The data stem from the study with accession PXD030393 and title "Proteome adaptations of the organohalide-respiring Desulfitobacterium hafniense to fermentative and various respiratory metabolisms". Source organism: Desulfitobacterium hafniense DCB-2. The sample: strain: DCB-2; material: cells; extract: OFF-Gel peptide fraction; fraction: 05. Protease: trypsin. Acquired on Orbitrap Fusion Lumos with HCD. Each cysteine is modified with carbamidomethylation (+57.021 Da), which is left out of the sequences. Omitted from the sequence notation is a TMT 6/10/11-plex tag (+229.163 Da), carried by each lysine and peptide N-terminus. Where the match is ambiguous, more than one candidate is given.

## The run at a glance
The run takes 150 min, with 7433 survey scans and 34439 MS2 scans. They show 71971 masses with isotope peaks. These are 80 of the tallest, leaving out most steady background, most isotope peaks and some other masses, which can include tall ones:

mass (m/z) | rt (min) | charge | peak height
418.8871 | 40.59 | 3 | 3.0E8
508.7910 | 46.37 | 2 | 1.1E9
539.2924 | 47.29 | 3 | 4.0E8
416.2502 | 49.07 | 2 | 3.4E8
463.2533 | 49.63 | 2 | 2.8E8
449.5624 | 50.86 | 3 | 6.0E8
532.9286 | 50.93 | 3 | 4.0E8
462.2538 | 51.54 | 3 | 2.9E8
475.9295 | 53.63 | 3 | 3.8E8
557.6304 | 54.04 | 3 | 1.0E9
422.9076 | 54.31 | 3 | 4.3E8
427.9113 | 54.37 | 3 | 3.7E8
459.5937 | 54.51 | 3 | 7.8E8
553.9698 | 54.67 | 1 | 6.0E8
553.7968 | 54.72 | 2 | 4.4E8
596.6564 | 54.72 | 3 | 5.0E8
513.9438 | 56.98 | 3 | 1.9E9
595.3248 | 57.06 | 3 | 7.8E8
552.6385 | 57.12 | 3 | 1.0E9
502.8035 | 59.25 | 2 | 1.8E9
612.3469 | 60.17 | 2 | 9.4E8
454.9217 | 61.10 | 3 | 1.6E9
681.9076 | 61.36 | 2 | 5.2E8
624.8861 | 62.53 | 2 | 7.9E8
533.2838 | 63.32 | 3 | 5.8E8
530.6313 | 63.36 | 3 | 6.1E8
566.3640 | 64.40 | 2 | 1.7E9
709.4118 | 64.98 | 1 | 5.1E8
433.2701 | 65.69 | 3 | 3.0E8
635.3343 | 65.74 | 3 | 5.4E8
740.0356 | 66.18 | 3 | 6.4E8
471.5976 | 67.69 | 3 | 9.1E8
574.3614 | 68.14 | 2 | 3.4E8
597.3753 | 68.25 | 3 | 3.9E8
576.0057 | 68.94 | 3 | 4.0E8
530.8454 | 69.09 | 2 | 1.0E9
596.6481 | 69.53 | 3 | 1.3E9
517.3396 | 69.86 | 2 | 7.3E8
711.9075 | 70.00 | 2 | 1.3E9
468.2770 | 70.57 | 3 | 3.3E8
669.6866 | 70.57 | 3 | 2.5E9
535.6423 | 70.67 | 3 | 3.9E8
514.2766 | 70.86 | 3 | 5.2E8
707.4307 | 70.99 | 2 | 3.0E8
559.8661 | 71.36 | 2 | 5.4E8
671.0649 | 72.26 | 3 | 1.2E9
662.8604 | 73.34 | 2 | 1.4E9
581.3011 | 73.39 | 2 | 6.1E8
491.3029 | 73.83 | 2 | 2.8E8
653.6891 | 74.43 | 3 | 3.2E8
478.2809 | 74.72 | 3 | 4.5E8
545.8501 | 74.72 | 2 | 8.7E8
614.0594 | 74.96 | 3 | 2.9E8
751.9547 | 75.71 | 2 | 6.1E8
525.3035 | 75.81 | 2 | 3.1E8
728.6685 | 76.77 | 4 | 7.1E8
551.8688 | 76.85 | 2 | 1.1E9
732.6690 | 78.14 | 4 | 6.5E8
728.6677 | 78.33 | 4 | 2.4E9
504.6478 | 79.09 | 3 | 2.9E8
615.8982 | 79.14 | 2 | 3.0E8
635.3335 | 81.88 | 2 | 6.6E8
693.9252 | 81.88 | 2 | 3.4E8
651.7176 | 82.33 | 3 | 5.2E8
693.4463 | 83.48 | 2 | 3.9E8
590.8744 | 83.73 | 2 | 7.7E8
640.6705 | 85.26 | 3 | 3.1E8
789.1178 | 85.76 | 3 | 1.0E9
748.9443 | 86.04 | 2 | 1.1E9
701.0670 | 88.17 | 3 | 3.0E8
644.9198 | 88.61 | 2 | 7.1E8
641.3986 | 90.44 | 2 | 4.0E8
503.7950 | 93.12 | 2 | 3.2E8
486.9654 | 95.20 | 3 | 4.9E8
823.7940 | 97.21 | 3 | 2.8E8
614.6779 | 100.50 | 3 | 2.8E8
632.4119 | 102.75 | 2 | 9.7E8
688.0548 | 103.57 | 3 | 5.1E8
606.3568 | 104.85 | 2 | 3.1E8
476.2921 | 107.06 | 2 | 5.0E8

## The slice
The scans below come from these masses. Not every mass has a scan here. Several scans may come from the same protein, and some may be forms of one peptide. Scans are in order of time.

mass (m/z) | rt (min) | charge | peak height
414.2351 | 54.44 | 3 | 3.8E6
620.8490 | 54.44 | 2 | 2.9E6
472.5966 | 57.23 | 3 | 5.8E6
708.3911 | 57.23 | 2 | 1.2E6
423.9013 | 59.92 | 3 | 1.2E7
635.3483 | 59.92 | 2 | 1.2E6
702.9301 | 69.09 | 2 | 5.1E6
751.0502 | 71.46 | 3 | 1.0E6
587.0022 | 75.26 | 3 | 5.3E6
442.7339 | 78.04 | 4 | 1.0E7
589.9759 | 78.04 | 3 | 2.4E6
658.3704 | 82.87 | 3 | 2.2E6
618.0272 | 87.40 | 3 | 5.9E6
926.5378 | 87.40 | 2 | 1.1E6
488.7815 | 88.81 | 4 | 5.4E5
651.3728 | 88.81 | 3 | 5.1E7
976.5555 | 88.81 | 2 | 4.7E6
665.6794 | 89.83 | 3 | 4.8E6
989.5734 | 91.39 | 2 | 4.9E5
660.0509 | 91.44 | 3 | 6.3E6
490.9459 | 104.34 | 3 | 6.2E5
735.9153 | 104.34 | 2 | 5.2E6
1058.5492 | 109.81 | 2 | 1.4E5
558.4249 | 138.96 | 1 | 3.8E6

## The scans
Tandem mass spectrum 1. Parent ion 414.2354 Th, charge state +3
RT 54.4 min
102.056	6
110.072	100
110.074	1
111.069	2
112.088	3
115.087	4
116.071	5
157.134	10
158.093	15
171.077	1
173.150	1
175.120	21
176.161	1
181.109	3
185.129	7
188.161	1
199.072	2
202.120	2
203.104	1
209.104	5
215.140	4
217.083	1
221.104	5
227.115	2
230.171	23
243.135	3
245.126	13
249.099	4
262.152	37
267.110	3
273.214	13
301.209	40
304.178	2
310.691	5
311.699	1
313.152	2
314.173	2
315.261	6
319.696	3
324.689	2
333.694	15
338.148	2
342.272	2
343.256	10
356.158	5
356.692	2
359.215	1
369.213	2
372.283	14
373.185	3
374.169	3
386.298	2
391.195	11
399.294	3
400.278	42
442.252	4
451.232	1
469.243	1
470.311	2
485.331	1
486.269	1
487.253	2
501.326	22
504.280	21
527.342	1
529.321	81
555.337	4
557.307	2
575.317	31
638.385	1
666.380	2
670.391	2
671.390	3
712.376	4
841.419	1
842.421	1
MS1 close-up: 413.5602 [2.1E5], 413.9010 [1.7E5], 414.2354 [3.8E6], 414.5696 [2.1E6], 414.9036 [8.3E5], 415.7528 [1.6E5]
Assignments:
- 175.120: y1 +R
- 262.152: y2 +S
- 391.195: y3 +E
- 504.280: y4 +L
- 575.317: y5 +A
- 712.376: y6 +H
- 356.692: y6++
- 841.419: y7 +E
- 301.209: b1 +A
- 400.278: b2 +V
- 529.321: b3 +E
- 666.380: b4 +H
- 333.694: b4++
- 369.213: b5++ +A
- 158.093: y1-NH3
- 245.126: y2-NH3
- 373.185: y3-H2O
- 374.169: y3-NH3
- 486.269: y4-H2O
- 487.253: y4-NH3
- 557.307: y5-H2O
- 324.689: b4-H2O++
- 273.214: a1
- 372.283: a2
- 501.326: a3
- 638.385: a4
- 157.134: int. AL-CO
- 181.109: int. HA-CO
- 185.129: int. AL
- 199.072: int. ES-H2O
- 209.104: int. HA
- 215.140: int. LE-CO
- 217.083: int. ES
- 243.135: int. LE
- 249.099: int. EH-H2O
- 267.110: int. EH
- 314.173: int. ALE
- 338.148: int. EHA
- 451.232: int. EHAL
- 102.056: imm. E
- 110.072: imm. H
- 112.088: imm. R-NH3
- 230.171: intact tag
Best candidate: AVEHALESR (0.99)

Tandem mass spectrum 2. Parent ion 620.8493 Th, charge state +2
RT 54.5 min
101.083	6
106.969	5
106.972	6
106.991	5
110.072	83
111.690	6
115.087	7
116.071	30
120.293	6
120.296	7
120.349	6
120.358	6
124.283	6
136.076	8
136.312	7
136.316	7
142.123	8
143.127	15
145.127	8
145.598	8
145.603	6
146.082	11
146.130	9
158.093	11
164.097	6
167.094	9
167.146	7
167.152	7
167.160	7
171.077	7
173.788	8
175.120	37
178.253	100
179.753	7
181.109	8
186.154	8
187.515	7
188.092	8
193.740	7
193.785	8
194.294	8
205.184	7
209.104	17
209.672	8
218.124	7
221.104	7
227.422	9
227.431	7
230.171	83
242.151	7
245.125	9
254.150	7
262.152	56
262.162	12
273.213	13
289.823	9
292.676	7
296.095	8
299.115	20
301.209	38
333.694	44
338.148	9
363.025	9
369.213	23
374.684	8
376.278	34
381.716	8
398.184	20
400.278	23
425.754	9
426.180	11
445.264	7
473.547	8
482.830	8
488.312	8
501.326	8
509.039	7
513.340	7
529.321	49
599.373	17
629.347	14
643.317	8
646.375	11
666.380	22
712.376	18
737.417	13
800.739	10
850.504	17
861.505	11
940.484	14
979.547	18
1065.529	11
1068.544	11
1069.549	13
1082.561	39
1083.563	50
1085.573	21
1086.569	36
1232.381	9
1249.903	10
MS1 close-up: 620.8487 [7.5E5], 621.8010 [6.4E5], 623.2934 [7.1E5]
The same neutral mass as scan 1, in a different charge state and at about the same time. Recurring here: scan 1's b2, b3, b4, b4++, b5++, y1, y2 and y6.
Assignments:
- 175.120: y1 +R
- 262.152: y2 +S
- 712.376: y6
- 940.484: y8 +VE
- 301.209: b1 +A
- 400.278: b2 +V
- 529.321: b3 +E
- 666.380: b4 +H
- 333.694: b4++
- 737.417: b5 +A
- 369.213: b5++
- 850.504: b6 +L
- 425.754: b6++
- 979.547: b7 +E
- 158.093: y1-NH3
- 245.125: y2-NH3
- 273.213: a1
- 501.326: a3
- 338.148: int. EHA
- 110.072: imm. H
- 230.171: intact tag
Best candidate: AVEHALESR (0.99)

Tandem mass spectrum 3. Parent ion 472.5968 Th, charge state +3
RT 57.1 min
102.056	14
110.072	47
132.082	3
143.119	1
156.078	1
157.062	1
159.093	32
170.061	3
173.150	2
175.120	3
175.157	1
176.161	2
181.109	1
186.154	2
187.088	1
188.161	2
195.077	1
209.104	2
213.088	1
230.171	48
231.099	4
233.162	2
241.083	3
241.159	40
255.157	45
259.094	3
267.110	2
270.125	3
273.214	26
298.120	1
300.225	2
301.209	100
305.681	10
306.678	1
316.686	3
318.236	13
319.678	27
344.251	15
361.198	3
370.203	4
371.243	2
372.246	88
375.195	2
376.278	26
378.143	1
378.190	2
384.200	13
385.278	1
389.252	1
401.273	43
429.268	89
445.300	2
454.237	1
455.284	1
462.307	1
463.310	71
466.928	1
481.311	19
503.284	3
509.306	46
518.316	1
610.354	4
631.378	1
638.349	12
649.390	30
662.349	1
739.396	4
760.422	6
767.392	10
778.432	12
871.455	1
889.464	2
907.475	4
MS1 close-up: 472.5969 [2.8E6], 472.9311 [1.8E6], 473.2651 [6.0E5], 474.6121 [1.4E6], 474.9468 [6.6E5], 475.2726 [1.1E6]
Assignments:
- 376.278: y1 +K
- 463.310: y2 +S
- 649.390: y3 +W
- 778.432: y4 +E
- 907.475: y5 +E
- 454.237: y5++
- 301.209: b1 +A
- 372.246: b2 +A
- 509.306: b3 +H
- 255.157: b3++
- 638.349: b4 +E
- 319.678: b4++
- 767.392: b5 +E
- 384.200: b5++
- 445.300: y2-H2O
- 631.378: y3-H2O
- 316.686: y3-NH3++
- 760.422: y4-H2O
- 889.464: y5-H2O
- 375.195: b5-H2O++
- 273.214: a1
- 344.251: a2
- 481.311: a3
- 610.354: a4
- 739.396: a5
- 181.109: int. AH-CO
- 209.104: int. AH
- 231.099: int. EE-CO
- 241.083: int. EE-H2O
- 259.094: int. EE
- 267.110: int. HE
- 102.056: imm. E
- 110.072: imm. H
- 159.093: imm. W
- 230.171: intact tag
Best candidate: AAHEEWSK (0.99)

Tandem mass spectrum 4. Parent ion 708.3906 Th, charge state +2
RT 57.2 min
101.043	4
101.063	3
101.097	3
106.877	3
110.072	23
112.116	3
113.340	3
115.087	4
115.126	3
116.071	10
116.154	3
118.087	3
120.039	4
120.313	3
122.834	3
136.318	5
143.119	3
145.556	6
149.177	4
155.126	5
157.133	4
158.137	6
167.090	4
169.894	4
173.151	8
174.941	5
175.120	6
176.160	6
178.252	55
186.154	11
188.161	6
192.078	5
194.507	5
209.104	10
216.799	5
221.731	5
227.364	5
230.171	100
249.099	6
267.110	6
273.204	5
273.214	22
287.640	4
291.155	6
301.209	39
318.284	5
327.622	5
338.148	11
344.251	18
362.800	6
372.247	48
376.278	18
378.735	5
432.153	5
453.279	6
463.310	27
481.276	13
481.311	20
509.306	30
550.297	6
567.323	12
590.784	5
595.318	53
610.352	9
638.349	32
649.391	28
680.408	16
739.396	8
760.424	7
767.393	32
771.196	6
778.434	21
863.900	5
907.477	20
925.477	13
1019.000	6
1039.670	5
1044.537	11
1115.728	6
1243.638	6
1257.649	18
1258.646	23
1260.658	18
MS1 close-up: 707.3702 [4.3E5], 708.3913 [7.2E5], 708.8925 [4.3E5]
Same neutral mass as scan 3, in a different charge state and at about the same time. Recurring here: scan 3's b3, b4, b5, y1, y2, y3, y4 and y5.
Assignments:
- 376.278: y1 +K
- 463.310: y2 +S
- 649.391: y3 +W
- 778.434: y4 +E
- 907.477: y5 +E
- 1044.537: y6 +H
- 301.209: b1 +A
- 372.247: b2 +A
- 509.306: b3 +H
- 638.349: b4 +E
- 767.393: b5 +E
- 760.424: y4-H2O
- 273.214: a1
- 344.251: a2
- 481.311: a3
- 610.352: a4
- 739.396: a5
- 338.148: int. AHE
- 110.072: imm. H
- 230.171: intact tag
Best candidate: AAHEEWSK (0.99)

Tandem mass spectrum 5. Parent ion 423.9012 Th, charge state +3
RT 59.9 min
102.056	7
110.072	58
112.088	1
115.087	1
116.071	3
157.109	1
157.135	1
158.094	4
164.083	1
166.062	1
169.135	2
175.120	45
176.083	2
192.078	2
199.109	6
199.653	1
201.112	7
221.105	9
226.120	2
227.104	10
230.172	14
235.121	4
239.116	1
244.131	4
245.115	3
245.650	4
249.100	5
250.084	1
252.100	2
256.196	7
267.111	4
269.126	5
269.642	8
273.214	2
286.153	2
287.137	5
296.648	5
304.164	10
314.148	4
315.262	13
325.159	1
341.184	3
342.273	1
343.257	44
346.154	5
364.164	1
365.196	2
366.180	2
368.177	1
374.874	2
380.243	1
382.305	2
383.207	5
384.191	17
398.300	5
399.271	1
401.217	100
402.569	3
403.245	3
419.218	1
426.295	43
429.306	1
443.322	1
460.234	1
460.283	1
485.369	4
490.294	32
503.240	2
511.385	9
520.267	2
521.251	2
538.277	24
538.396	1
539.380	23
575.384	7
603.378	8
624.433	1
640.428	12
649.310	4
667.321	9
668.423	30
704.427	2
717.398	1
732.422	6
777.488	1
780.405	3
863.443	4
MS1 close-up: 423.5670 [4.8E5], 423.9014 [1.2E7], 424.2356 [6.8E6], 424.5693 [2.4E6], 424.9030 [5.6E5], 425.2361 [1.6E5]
Assignments:
- 175.120: y1 +R
- 304.164: y2 +E
- 401.217: y3 +P
- 201.112: y3++
- 538.277: y4 +H
- 269.642: y4++
- 667.321: y5 +E
- 780.405: y6 +I
- 343.257: b1 +L
- 490.294: b2 +M[Oxidation]
- 603.378: b3 +I
- 732.422: b4 +E
- 157.109: y1-H2O
- 158.094: y1-NH3
- 286.153: y2-H2O
- 287.137: y2-NH3
- 383.207: y3-H2O
- 384.191: y3-NH3
- 520.267: y4-H2O
- 521.251: y4-NH3
- 649.310: y5-H2O
- 325.159: y5-H2O++
- 863.443: y7-CH4SO
- 426.295: b2-CH4SO
- 539.380: b3-CH4SO
- 668.423: b4-CH4SO
- 315.262: a1
- 575.384: a3
- 704.427: a4
- 402.569: precursor-CH4SO+++
- 199.109: int. PE-CO
- 227.104: int. PE
- 235.121: int. HP
- 239.116: int. EH-CO
- 249.100: int. EH-H2O
- 267.111: int. EH
- 346.154: int. EHP-H2O
- 364.164: int. EHP
- 102.056: imm. E
- 110.072: imm. H
- 112.088: imm. R-NH3
- 230.172: intact tag
Best candidate: LM[Oxidation]IEHPER (0.99)

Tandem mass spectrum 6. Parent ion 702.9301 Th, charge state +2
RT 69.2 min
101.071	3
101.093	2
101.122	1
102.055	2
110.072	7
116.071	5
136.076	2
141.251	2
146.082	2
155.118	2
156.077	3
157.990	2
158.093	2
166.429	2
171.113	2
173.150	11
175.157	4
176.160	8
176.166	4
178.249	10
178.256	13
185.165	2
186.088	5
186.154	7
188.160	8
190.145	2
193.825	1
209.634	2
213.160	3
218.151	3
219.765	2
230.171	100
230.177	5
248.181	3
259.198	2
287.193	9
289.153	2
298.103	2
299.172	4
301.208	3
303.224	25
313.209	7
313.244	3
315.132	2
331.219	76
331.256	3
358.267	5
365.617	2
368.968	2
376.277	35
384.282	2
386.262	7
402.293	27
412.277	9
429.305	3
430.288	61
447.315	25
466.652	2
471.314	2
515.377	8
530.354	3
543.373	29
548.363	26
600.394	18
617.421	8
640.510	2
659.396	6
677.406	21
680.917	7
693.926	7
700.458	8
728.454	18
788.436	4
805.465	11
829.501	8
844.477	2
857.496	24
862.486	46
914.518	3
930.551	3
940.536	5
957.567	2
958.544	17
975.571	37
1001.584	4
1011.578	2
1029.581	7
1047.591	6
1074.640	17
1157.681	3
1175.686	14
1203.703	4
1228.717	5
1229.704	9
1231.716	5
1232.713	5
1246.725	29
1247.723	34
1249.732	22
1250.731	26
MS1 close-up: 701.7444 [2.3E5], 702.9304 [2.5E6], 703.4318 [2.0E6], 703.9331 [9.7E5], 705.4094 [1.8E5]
Assignments:
- 376.277: y1 +K
- 447.315: y2 +A
- 548.363: y3 +T
- 677.406: y4 +E
- 805.465: y5 +Q
- 862.486: y6 +G
- 975.571: y7 +L
- 1074.640: y8 +V
- 331.219: b1 +T
- 430.288: b2 +V
- 543.373: b3 +L
- 600.394: b4 +G
- 728.454: b5 +Q
- 857.496: b6 +E
- 958.544: b7 +T
- 1029.581: b8 +A
- 358.267: y1-H2O
- 429.305: y2-H2O
- 530.354: y3-H2O
- 659.396: y4-H2O
- 788.436: y5-NH3
- 844.477: y6-H2O
- 957.567: y7-H2O
- 412.277: b2-H2O
- 940.536: b7-H2O
- 1011.578: b8-H2O
- 303.224: a1
- 402.293: a2
- 515.377: a3
- 700.458: a5
- 829.501: a6
- 930.551: a7
- 1001.584: a8
- 693.926: precursor-H2O++
- 158.093: int. GQ-CO
- 171.113: int. LG
- 185.165: int. VL-CO
- 186.088: int. GQ
- 213.160: int. VL
- 299.172: int. LGQ
- 315.132: int. GQE
- 101.071: imm. Q
- 102.055: imm. E
- 230.171: intact tag
Best candidate: TVLGQETAK (0.99)

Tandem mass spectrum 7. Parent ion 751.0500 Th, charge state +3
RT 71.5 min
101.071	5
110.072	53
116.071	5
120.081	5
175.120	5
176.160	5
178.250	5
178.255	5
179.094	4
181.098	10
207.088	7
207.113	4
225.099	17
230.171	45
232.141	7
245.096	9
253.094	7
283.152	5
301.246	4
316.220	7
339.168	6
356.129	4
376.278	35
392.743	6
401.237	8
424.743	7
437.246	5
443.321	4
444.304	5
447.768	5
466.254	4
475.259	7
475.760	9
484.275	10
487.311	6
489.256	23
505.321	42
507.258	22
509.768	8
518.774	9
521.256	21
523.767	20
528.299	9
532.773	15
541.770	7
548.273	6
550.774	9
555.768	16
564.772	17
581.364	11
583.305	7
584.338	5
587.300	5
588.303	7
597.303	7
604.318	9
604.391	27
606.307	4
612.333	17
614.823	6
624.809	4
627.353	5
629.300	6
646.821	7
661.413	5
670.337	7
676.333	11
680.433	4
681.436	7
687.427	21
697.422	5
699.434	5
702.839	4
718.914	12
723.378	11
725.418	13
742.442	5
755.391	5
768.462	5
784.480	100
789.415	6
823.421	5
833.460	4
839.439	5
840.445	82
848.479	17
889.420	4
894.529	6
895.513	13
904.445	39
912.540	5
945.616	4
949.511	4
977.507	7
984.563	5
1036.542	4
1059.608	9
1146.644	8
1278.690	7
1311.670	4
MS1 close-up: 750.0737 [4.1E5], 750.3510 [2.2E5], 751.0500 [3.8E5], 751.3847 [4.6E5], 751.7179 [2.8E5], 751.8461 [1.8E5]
Assignments:
- 376.278: y1 +K
- 505.321: y2 +E
- 604.391: y3 +V
- 848.479: y5 +PM[Oxidation]
- 424.743: y5++
- 401.237: b2 +NG
- 548.273: b3 +M[Oxidation]
- 676.333: b4 +Q
- 789.415: b5 +L
- 904.445: b6 +D
- 521.256: b7++ +H
- 564.772: b8++ +S
- 487.311: y2-H2O
- 687.427: y4-CH4SO
- 784.480: y5-CH4SO
- 392.743: y5-CH4SO++
- 912.540: y6-CH4SO
- 1059.608: y7-CH4SO
- 1146.644: y8-CH4SO
- 484.275: b3-CH4SO
- 612.333: b4-CH4SO
- 725.418: b5-CH4SO
- 840.445: b6-CH4SO
- 977.507: b7-CH4SO
- 555.768: b8-H2O++
- 629.300: b9-H2O++
- 316.220: a1
- 101.071: imm. Q
- 110.072: imm. H
- 120.081: imm. F
- 230.171: intact tag
Best candidate: NGM[Oxidation]QLDHSFQPM[Oxidation]VEK (0.99)

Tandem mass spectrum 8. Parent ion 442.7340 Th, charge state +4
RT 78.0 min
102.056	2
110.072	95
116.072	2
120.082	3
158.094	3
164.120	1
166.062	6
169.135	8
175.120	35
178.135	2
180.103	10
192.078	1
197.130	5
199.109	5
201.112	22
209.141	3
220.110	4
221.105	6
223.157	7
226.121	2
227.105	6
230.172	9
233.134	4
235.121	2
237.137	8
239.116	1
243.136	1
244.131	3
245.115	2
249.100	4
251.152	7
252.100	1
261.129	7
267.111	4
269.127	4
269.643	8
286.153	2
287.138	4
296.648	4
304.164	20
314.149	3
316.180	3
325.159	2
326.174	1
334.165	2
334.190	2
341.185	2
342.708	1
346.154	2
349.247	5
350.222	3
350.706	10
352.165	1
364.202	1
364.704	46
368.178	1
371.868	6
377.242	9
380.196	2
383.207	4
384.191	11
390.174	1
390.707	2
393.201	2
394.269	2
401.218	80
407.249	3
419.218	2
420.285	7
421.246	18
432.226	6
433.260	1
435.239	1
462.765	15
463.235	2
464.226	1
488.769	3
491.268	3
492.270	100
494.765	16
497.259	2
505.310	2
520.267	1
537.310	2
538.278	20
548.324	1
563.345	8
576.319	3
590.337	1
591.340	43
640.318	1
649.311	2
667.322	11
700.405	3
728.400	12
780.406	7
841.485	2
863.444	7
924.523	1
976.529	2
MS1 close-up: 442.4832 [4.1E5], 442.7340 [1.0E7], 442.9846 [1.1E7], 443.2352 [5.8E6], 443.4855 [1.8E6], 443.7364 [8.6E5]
Compared with scan 5, this peptide measures about 498.23 Da heavier. The peaks in common include that scan's y1, y2, y3, y3++, y4, y4++, y5 and y6. Moved by the same mass: that scan's b1 to 841.485 (b5 here).
Assignments:
- 175.120: y1 +R
- 304.164: y2 +E
- 401.218: y3 +P
- 201.112: y3++
- 538.278: y4 +H
- 269.643: y4++
- 667.322: y5 +E
- 334.165: y5++
- 780.406: y6 +I
- 390.707: y6++
- 464.226: y7++ +M[Oxidation]
- 393.201: y9+++ +HL
- 377.242: b1 +F
- 492.270: b2 +D
- 591.340: b3 +V
- 728.400: b4 +H
- 364.704: b4++
- 841.485: b5 +L
- 421.246: b5++
- 494.765: b6++ +M[Oxidation]
- 158.094: y1-NH3
- 286.153: y2-H2O
- 287.138: y2-NH3
- 383.207: y3-H2O
- 384.191: y3-NH3
- 520.267: y4-H2O
- 261.129: y4-NH3++
- 649.311: y5-H2O
- 325.159: y5-H2O++
- 863.444: y7-CH4SO
- 432.226: y7-CH4SO++
- 976.529: y8-CH4SO
- 924.523: b6-CH4SO
- 349.247: a1
- 563.345: a3
- 700.405: a4
- 199.109: int. PE-CO
- 209.141: int. VH-CO
- 223.157: int. HL-CO
- 227.105: int. PE
- 235.121: int. HP
- 237.137: int. VH
- 239.116: int. EH-CO
- 243.136: int. IE
- 249.100: int. EH-H2O
- 251.152: int. HL
- 267.111: int. EH
- 350.222: int. VHL
- 352.165: int. DVH
- 380.196: int. IEH
- 390.174: int. M[Oxidation]IE
- 497.259: int. VHLM[Oxidation]
- 102.056: imm. E
- 110.072: imm. H
- 120.082: imm. F
- 230.172: intact tag
Best candidate: FDVHLM[Oxidation]IEHPER (0.99)

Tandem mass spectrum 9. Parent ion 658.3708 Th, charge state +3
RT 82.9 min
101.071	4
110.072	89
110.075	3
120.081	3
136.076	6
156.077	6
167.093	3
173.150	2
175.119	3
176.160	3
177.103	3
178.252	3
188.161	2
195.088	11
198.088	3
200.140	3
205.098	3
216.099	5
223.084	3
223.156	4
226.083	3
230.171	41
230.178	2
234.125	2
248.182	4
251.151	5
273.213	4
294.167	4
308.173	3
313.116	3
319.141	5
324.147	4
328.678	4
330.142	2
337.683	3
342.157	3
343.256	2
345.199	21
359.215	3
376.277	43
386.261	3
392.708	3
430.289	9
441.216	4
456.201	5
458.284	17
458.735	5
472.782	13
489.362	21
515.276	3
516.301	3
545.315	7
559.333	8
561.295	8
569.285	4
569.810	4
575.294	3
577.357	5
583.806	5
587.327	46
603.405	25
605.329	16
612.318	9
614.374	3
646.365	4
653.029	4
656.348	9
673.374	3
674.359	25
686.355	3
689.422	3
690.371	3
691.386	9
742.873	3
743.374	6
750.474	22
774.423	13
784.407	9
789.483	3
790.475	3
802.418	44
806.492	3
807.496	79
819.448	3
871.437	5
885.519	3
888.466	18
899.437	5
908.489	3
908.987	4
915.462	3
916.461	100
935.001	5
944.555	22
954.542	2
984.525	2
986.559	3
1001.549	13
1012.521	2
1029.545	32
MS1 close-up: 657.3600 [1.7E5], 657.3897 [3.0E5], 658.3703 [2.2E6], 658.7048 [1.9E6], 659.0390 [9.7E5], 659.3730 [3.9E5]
Assignments:
- 376.277: y1 +K
- 489.362: y2 +I
- 603.405: y3 +N
- 750.474: y4 +F
- 807.496: y5 +G
- 944.555: y6 +H
- 472.782: y6++
- 345.199: b1 +D
- 458.284: b2 +I
- 587.327: b3 +E
- 674.359: b4 +S
- 802.418: b5 +Q
- 916.461: b6 +N
- 1029.545: b7 +L
- 583.806: b8++ +H
- 612.318: b9++ +G
- 742.873: b11++ +FN
- 790.475: y5-NH3
- 656.348: b4-H2O
- 784.407: b5-H2O
- 899.437: b6-NH3
- 1012.521: b7-NH3
- 575.294: b8-NH3++
- 430.289: a2
- 559.333: a3
- 646.365: a4
- 774.423: a5
- 888.466: a6
- 1001.549: a7
- 167.093: int. HG-CO
- 177.103: int. GF-CO
- 195.088: int. HG
- 198.088: int. SQ-H2O
- 205.098: int. GF
- 216.099: int. SQ
- 223.156: int. LH-CO
- 251.151: int. LH
- 308.173: int. LHG
- 319.141: int. GFN
- 330.142: int. SQN
- 342.157: int. HGF
- 456.201: int. HGFN
- 101.071: imm. Q
- 110.072: imm. H
- 120.081: imm. F
- 230.171: intact tag
Best candidate: DIESQNLHGFNIK (0.99)

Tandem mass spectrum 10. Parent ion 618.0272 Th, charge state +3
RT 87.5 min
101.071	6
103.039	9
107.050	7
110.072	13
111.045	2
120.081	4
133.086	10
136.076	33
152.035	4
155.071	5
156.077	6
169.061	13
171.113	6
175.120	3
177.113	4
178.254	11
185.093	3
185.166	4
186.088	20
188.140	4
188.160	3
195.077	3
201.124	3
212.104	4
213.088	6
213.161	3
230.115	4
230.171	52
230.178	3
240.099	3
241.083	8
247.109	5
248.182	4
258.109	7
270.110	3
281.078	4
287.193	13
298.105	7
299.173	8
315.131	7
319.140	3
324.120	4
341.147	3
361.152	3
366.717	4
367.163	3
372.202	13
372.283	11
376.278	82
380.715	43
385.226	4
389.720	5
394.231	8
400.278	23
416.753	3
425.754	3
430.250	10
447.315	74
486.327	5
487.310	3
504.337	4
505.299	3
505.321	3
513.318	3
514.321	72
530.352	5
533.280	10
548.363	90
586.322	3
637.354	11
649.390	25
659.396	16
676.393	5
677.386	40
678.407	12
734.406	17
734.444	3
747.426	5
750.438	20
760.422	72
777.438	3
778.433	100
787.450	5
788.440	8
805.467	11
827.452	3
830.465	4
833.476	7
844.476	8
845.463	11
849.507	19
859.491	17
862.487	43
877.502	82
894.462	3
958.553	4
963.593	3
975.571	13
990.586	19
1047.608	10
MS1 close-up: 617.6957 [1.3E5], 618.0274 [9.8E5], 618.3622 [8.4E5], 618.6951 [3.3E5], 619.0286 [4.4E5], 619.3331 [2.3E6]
Relative to scan 6, this peptide measures about 447.21 Da heavier. Shared peaks include scan 6's y1, y2, y3, y5, y6 and y7. Moved by the same mass: that scan's b1 to 778.433 (b5 here), b2 to 877.502 (b6 here), b3 to 990.586 (b7 here), b4 to 1047.608 (b8 here).
Assignments:
- 376.278: y1 +K
- 447.315: y2 +A
- 548.363: y3 +T
- 805.467: y5 +QE
- 862.487: y6 +G
- 975.571: y7 +L
- 287.193: b1 +G
- 400.278: b2 +I
- 514.321: b3 +N
- 677.386: b4 +Y
- 778.433: b5 +T
- 877.502: b6 +V
- 990.586: b7 +L
- 1047.608: b8 +G
- 530.352: y3-H2O
- 659.396: y4-H2O
- 787.450: y5-H2O
- 788.440: y5-NH3
- 394.231: y5-H2O++
- 844.476: y6-H2O
- 845.463: y6-NH3
- 958.553: y7-NH3
- 760.422: b5-H2O
- 859.491: b6-H2O
- 372.283: a2
- 486.327: a3
- 649.390: a4
- 750.438: a5
- 849.507: a6
- 171.113: int. LG
- 185.166: int. VL-CO
- 186.088: int. GQ
- 201.124: int. TV
- 213.161: int. VL
- 230.115: int. QE-CO
- 240.099: int. QE-H2O
- 258.109: int. QE
- 299.173: int. LGQ
- 315.131: int. GQE
- 101.071: imm. Q
- 136.076: imm. Y
- 230.171: intact tag
Best candidate: GINYTVLGQETAK (0.99)

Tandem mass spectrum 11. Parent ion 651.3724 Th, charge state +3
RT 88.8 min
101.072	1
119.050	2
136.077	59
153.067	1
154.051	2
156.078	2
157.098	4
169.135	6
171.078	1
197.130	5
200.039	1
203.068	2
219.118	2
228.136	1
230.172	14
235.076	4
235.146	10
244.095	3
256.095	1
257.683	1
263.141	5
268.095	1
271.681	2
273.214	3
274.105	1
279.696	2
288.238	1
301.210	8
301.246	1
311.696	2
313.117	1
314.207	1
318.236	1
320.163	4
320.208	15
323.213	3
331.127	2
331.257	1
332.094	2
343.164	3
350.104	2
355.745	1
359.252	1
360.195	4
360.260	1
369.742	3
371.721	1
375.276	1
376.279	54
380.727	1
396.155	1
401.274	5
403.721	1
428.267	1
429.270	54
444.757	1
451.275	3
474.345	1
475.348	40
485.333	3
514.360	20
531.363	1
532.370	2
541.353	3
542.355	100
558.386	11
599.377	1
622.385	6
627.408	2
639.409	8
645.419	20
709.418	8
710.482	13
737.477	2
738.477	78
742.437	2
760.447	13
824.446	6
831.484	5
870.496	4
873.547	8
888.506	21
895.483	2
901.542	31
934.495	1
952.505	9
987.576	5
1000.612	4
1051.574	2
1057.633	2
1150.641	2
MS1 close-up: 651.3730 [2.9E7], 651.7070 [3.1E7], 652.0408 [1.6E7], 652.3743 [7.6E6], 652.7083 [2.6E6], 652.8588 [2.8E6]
Assignments:
- 376.279: y1 +K
- 475.348: y2 +V
- 622.385: y3 +M[Oxidation]
- 311.696: y3++
- 709.418: y4 +S
- 824.446: y5 +D
- 895.483: y6 +A
- 952.505: y7 +G
- 1051.574: y8 +V
- 301.210: b1 +A
- 429.270: b2 +Q
- 542.355: b3 +I
- 639.409: b4 +P
- 738.477: b5 +V
- 901.542: b6 +Y
- 1000.612: b7 +V
- 1057.633: b8 +G
- 359.252: y1-NH3
- 558.386: y3-CH4SO
- 279.696: y3-CH4SO++
- 645.419: y4-CH4SO
- 760.447: y5-CH4SO
- 403.721: y5-H2O++
- 831.484: y6-CH4SO
- 888.506: y7-CH4SO
- 934.495: y7-H2O
- 987.576: y8-CH4SO
- 1150.641: y9-CH4SO
- 273.214: a1
- 401.274: a2
- 514.360: a3
- 710.482: a5
- 873.547: a6
- 157.098: int. VG
- 169.135: int. PV-CO
- 197.130: int. PV
- 203.068: int. DS
- 228.136: int. VGA
- 235.076: int. SM[Oxidation]
- 235.146: int. VY-CO
- 244.095: int. GAD
- 256.095: int. ADS-H2O
- 263.141: int. VY
- 274.105: int. ADS
- 320.163: int. YVG
- 331.127: int. GADS
- 332.094: int. DSM[Oxidation]-H2O
- 343.164: int. VGAD
- 350.104: int. DSM[Oxidation]
- 360.195: int. PVY
- 101.072: imm. Q
- 136.077: imm. Y
- 230.172: intact tag
Best candidate: AQIPVYVGADSM[Oxidation]VK (0.99)

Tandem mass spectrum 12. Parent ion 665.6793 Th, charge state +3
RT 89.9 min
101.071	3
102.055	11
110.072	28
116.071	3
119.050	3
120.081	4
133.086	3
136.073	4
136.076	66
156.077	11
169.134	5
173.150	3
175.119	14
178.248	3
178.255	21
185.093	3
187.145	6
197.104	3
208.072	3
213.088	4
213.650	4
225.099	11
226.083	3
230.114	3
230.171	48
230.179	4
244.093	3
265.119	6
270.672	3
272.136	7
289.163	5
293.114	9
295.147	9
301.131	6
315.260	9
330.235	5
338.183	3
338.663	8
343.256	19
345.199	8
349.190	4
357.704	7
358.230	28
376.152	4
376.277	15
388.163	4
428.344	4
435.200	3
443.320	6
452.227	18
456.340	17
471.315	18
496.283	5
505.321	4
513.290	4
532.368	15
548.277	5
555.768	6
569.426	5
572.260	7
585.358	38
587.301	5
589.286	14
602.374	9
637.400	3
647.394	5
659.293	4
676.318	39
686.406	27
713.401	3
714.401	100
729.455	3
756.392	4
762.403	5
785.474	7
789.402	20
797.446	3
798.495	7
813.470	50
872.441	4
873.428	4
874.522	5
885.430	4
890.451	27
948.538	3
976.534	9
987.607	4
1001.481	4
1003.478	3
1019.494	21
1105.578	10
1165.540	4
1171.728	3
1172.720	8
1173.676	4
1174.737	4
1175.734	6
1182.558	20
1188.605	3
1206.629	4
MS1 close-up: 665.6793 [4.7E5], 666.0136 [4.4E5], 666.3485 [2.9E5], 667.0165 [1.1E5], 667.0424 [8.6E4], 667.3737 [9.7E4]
Assignments:
- 175.119: y1 +R
- 289.163: y2 +N
- 452.227: y3 +Y
- 589.286: y4 +H
- 295.147: y4++
- 676.318: y5 +S
- 338.663: y5++
- 789.402: y6 +I
- 890.451: y7 +T
- 1019.494: y8 +E
- 1182.558: y9 +Y
- 358.230: b1 +Q
- 471.315: b2 +L
- 585.358: b3 +N
- 714.401: b4 +E
- 813.470: b5 +V
- 976.534: b6 +Y
- 1105.578: b7 +E
- 1206.629: b8 +T
- 272.136: y2-NH3
- 435.200: y3-NH3
- 572.260: y4-NH3
- 659.293: y5-NH3
- 872.441: y7-H2O
- 873.428: y7-NH3
- 1001.481: y8-H2O
- 1165.540: y9-NH3
- 1188.605: b8-H2O
- 330.235: a1
- 443.320: a2
- 686.406: a4
- 785.474: a5
- 948.538: a6
- 197.104: int. SH-CO
- 225.099: int. SH
- 226.083: int. NE-H2O
- 244.093: int. NE
- 265.119: int. YE-CO
- 293.114: int. YE
- 301.131: int. HY
- 338.183: int. ISH
- 388.163: int. SHY
- 101.071: imm. Q
- 102.055: imm. E
- 110.072: imm. H
- 136.076: imm. Y
- 230.171: intact tag
Best candidate: QLNEVYETISHYNR (0.99)

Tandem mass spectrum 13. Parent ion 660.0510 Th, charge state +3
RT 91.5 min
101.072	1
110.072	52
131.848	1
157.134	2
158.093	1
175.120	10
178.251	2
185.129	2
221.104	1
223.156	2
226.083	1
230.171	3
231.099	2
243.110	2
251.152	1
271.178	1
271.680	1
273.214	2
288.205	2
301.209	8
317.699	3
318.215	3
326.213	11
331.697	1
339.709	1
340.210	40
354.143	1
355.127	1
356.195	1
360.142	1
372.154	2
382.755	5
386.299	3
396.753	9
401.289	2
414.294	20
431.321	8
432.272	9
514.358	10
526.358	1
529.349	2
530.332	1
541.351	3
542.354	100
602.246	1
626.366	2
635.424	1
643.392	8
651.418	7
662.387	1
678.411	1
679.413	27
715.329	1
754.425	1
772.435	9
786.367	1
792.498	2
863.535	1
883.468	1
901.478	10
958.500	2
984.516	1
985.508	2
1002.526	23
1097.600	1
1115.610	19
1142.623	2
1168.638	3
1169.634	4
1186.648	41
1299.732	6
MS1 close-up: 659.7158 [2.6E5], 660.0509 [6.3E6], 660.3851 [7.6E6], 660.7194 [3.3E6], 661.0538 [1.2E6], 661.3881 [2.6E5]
Assignments:
- 175.120: y1 +R
- 288.205: y2 +L
- 401.289: y3 +L
- 529.349: y4 +Q
- 643.392: y5 +N
- 772.435: y6 +E
- 901.478: y7 +E
- 1002.526: y8 +T
- 1115.610: y9 +L
- 1186.648: y10 +A
- 1299.732: y11 +I
- 301.209: b1 +A
- 414.294: b2 +L
- 542.354: b3 +Q
- 679.413: b4 +H
- 340.210: b4++
- 792.498: b5 +I
- 396.753: b5++
- 863.535: b6 +A
- 432.272: b6++
- 158.093: y1-NH3
- 271.178: y2-NH3
- 626.366: y5-NH3
- 754.425: y6-H2O
- 883.468: y7-H2O
- 984.516: y8-H2O
- 985.508: y8-NH3
- 1097.600: y9-H2O
- 1168.638: y10-H2O
- 1169.634: y10-NH3
- 662.387: b4-NH3
- 331.697: b4-NH3++
- 530.332: b8-H2O++
- 273.214: a1
- 386.299: a2
- 514.358: a3
- 651.418: a4
- 157.134: int. IA-CO
- 185.129: int. IA
- 223.156: int. HI-CO
- 231.099: int. TE
- 243.110: int. NQ
- 251.152: int. HI
- 354.143: int. ENQ-H2O
- 356.195: int. NQL
- 360.142: int. TEE
- 372.154: int. ENQ
- 101.072: imm. Q
- 110.072: imm. H
- 230.171: intact tag
Best candidate: ALQHIALTEENQLLR (0.99)

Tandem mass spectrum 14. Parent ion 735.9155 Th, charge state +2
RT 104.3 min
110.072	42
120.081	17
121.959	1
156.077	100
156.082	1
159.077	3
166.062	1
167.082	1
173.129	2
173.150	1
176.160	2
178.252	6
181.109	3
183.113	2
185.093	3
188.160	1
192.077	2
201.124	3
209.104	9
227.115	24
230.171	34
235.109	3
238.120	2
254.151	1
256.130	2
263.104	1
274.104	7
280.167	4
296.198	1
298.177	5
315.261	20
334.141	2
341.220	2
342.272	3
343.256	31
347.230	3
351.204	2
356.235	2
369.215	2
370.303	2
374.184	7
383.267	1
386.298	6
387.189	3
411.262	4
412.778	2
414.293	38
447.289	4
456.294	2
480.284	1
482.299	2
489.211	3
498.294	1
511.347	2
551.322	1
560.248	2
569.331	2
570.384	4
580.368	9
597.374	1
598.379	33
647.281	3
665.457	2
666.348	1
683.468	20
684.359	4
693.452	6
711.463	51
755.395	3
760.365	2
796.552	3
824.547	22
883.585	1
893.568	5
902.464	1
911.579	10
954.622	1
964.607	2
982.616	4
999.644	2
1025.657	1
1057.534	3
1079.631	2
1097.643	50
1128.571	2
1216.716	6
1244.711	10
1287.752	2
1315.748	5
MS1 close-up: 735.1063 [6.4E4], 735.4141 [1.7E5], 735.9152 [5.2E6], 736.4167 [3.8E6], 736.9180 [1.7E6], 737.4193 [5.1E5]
Assignments:
- 156.077: y1 +H
- 227.115: y2 +A
- 374.184: y3 +F
- 489.211: y4 +D
- 560.248: y5 +A
- 647.281: y6 +S
- 760.365: y7 +L
- 1057.534: y10 +PSI
- 1128.571: y11 +A
- 343.256: b1 +I
- 414.293: b2 +A
- 511.347: b3 +P
- 598.379: b4 +S
- 711.463: b5 +I
- 824.547: b6 +L
- 911.579: b7 +S
- 982.616: b8 +A
- 1097.643: b9 +D
- 1244.711: b10 +F
- 1315.748: b11 +A
- 209.104: y2-H2O
- 580.368: b4-H2O
- 693.452: b5-H2O
- 893.568: b7-H2O
- 964.607: b8-H2O
- 1079.631: b9-H2O
- 315.261: a1
- 386.298: a2
- 570.384: a4
- 683.468: a5
- 796.552: a6
- 883.585: a7
- 954.622: a8
- 1216.716: a10
- 1287.752: a11
- 159.077: int. SA
- 167.082: int. PS-H2O
- 173.129: int. SI-CO
- 183.113: int. SI-H2O
- 185.093: int. PS
- 201.124: int. SI
- 235.109: int. DF-CO
- 238.120: int. APS-H2O
- 256.130: int. APS
- 263.104: int. DF
- 274.104: int. SAD
- 280.167: int. PSI-H2O
- 298.177: int. PSI
- 334.141: int. ADF
- 369.215: int. APSI
- 387.189: int. LSAD
- 411.262: int. PSIL
- 498.294: int. PSILS
- 569.331: int. PSILSA
- 110.072: imm. H
- 120.081: imm. F
- 230.171: intact tag
Best candidate: IAPSILSADFAH (0.99)

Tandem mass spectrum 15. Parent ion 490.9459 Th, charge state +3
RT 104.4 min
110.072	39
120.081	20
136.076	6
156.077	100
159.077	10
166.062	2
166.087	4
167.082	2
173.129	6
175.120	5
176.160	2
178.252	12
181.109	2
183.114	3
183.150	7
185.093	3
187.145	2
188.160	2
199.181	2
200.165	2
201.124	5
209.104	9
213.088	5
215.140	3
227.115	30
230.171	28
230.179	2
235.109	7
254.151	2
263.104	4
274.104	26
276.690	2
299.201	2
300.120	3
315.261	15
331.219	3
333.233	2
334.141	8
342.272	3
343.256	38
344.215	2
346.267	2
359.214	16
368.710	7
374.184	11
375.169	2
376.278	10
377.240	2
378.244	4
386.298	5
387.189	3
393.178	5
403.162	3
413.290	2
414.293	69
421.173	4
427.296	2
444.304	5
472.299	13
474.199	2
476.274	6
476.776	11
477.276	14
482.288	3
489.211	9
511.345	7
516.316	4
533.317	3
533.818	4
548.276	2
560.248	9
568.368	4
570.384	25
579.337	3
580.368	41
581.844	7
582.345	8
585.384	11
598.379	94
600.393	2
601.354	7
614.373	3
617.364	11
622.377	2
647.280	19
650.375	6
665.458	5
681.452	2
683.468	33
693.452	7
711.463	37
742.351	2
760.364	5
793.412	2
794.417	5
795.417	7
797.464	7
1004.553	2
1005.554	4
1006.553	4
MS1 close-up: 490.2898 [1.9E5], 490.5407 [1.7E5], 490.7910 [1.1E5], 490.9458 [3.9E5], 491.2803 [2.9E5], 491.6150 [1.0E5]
Same neutral mass as scan 14, in a different charge state and at about the same time. Shared peaks include that scan's b5, y1, y2, y3, y4, y5, y6 and y7.
Assignments:
- 156.077: y1 +H
- 227.115: y2 +A
- 374.184: y3 +F
- 489.211: y4 +D
- 560.248: y5 +A
- 647.280: y6 +S
- 760.364: y7 +L
- 343.256: b1 +I
- 414.293: b2 +A
- 511.345: b3 +P
- 598.379: b4 +S
- 711.463: b5 +I
- 209.104: y2-H2O
- 742.351: y7-H2O
- 580.368: b4-H2O
- 693.452: b5-H2O
- 315.261: a1
- 386.298: a2
- 570.384: a4
- 683.468: a5
- 159.077: int. SA
- 167.082: int. PS-H2O
- 173.129: int. SI-CO
- 183.114: int. SI-H2O
- 185.093: int. PS
- 201.124: int. SI
- 235.109: int. DF-CO
- 263.104: int. DF
- 274.104: int. SAD
- 334.141: int. ADF
- 387.189: int. LSAD
- 421.173: int. SADF
- 110.072: imm. H
- 120.081: imm. F
- 230.171: intact tag
Best candidate: IAPSILSADFAH (0.99)

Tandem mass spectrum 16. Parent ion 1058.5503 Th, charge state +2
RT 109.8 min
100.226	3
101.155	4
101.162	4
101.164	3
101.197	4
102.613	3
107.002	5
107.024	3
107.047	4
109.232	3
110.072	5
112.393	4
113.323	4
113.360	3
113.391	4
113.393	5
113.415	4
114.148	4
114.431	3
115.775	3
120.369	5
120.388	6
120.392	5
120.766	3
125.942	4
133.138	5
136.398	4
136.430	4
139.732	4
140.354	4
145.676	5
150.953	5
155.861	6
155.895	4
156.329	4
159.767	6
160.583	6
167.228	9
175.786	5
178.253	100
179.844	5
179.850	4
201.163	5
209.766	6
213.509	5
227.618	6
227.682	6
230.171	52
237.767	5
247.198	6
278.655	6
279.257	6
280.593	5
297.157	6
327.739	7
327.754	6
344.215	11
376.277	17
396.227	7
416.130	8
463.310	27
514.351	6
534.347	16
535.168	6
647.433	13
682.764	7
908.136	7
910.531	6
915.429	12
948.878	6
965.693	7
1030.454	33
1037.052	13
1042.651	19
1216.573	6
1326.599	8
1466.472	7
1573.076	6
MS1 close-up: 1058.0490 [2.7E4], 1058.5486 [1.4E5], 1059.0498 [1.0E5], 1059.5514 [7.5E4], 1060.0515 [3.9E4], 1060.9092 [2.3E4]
Assignments: none made
Best candidate: no confident match

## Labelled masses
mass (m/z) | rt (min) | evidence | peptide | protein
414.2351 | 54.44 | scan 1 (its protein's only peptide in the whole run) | AVEHALESR | Orn/Lys/Arg decarboxylase major region (B8FY24) (rests on one peptide)
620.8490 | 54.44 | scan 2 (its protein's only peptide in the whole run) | AVEHALESR | Orn/Lys/Arg decarboxylase major region (B8FY24) (rests on one peptide)
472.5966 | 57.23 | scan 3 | AAHEEWSK | Flagellar assembly protein FliH (B8FTR4)
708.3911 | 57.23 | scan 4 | AAHEEWSK | Flagellar assembly protein FliH (B8FTR4)
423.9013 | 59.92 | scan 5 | LM[Oxidation]IEHPER | rpe
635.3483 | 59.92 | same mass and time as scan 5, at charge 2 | LM[Oxidation]IEHPER | rpe
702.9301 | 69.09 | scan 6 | TVLGQETAK | ABC transporter substrate-binding protein (B8FWQ6)
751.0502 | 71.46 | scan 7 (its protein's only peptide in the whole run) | NGM[Oxidation]QLDHSFQPM[Oxidation]VEK | VWA containing CoxE family protein (B8FT74) (rests on one peptide)
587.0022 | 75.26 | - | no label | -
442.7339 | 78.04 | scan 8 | FDVHLM[Oxidation]IEHPER | rpe
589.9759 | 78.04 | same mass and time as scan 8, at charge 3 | FDVHLM[Oxidation]IEHPER | rpe
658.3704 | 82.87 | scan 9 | DIESQNLHGFNIK | Peptidase M56 BlaR1 (B8G1I8)
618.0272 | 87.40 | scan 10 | GINYTVLGQETAK | ABC transporter substrate-binding protein (B8FWQ6)
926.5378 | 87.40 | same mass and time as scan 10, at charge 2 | GINYTVLGQETAK | ABC transporter substrate-binding protein (B8FWQ6)
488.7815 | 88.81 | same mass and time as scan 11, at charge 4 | AQIPVYVGADSM[Oxidation]VK | ABC transporter substrate-binding protein (B8FWQ6)
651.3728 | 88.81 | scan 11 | AQIPVYVGADSM[Oxidation]VK | ABC transporter substrate-binding protein (B8FWQ6)
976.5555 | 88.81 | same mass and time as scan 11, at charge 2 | AQIPVYVGADSM[Oxidation]VK | ABC transporter substrate-binding protein (B8FWQ6)
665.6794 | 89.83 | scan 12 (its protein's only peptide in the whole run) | QLNEVYETISHYNR | Putative transcriptional regulator (B8FXU7) (rests on one peptide)
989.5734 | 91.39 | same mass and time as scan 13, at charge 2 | ALQHIALTEENQLLR | Stage 0 sporulation protein A homolog (B8FZI3)
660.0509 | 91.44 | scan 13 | ALQHIALTEENQLLR | Stage 0 sporulation protein A homolog (B8FZI3)
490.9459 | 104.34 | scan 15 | IAPSILSADFAH | rpe
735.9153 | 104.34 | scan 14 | IAPSILSADFAH | rpe
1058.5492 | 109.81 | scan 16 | no label | -
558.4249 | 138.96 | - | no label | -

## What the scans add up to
- Scans 5, 8, 14 and 15: 3 peptides of Ribulose-phosphate 3-epimerase (rpe, B8FS70). These scans cover residues 4-15 and 62-73 of its 224 residues.
- Scans 6, 10 and 11: 3 peptides of ABC transporter substrate-binding protein (Dhaf_4553, B8FWQ6). These scans cover residues 244-257 and 265-277 of its 329 residues.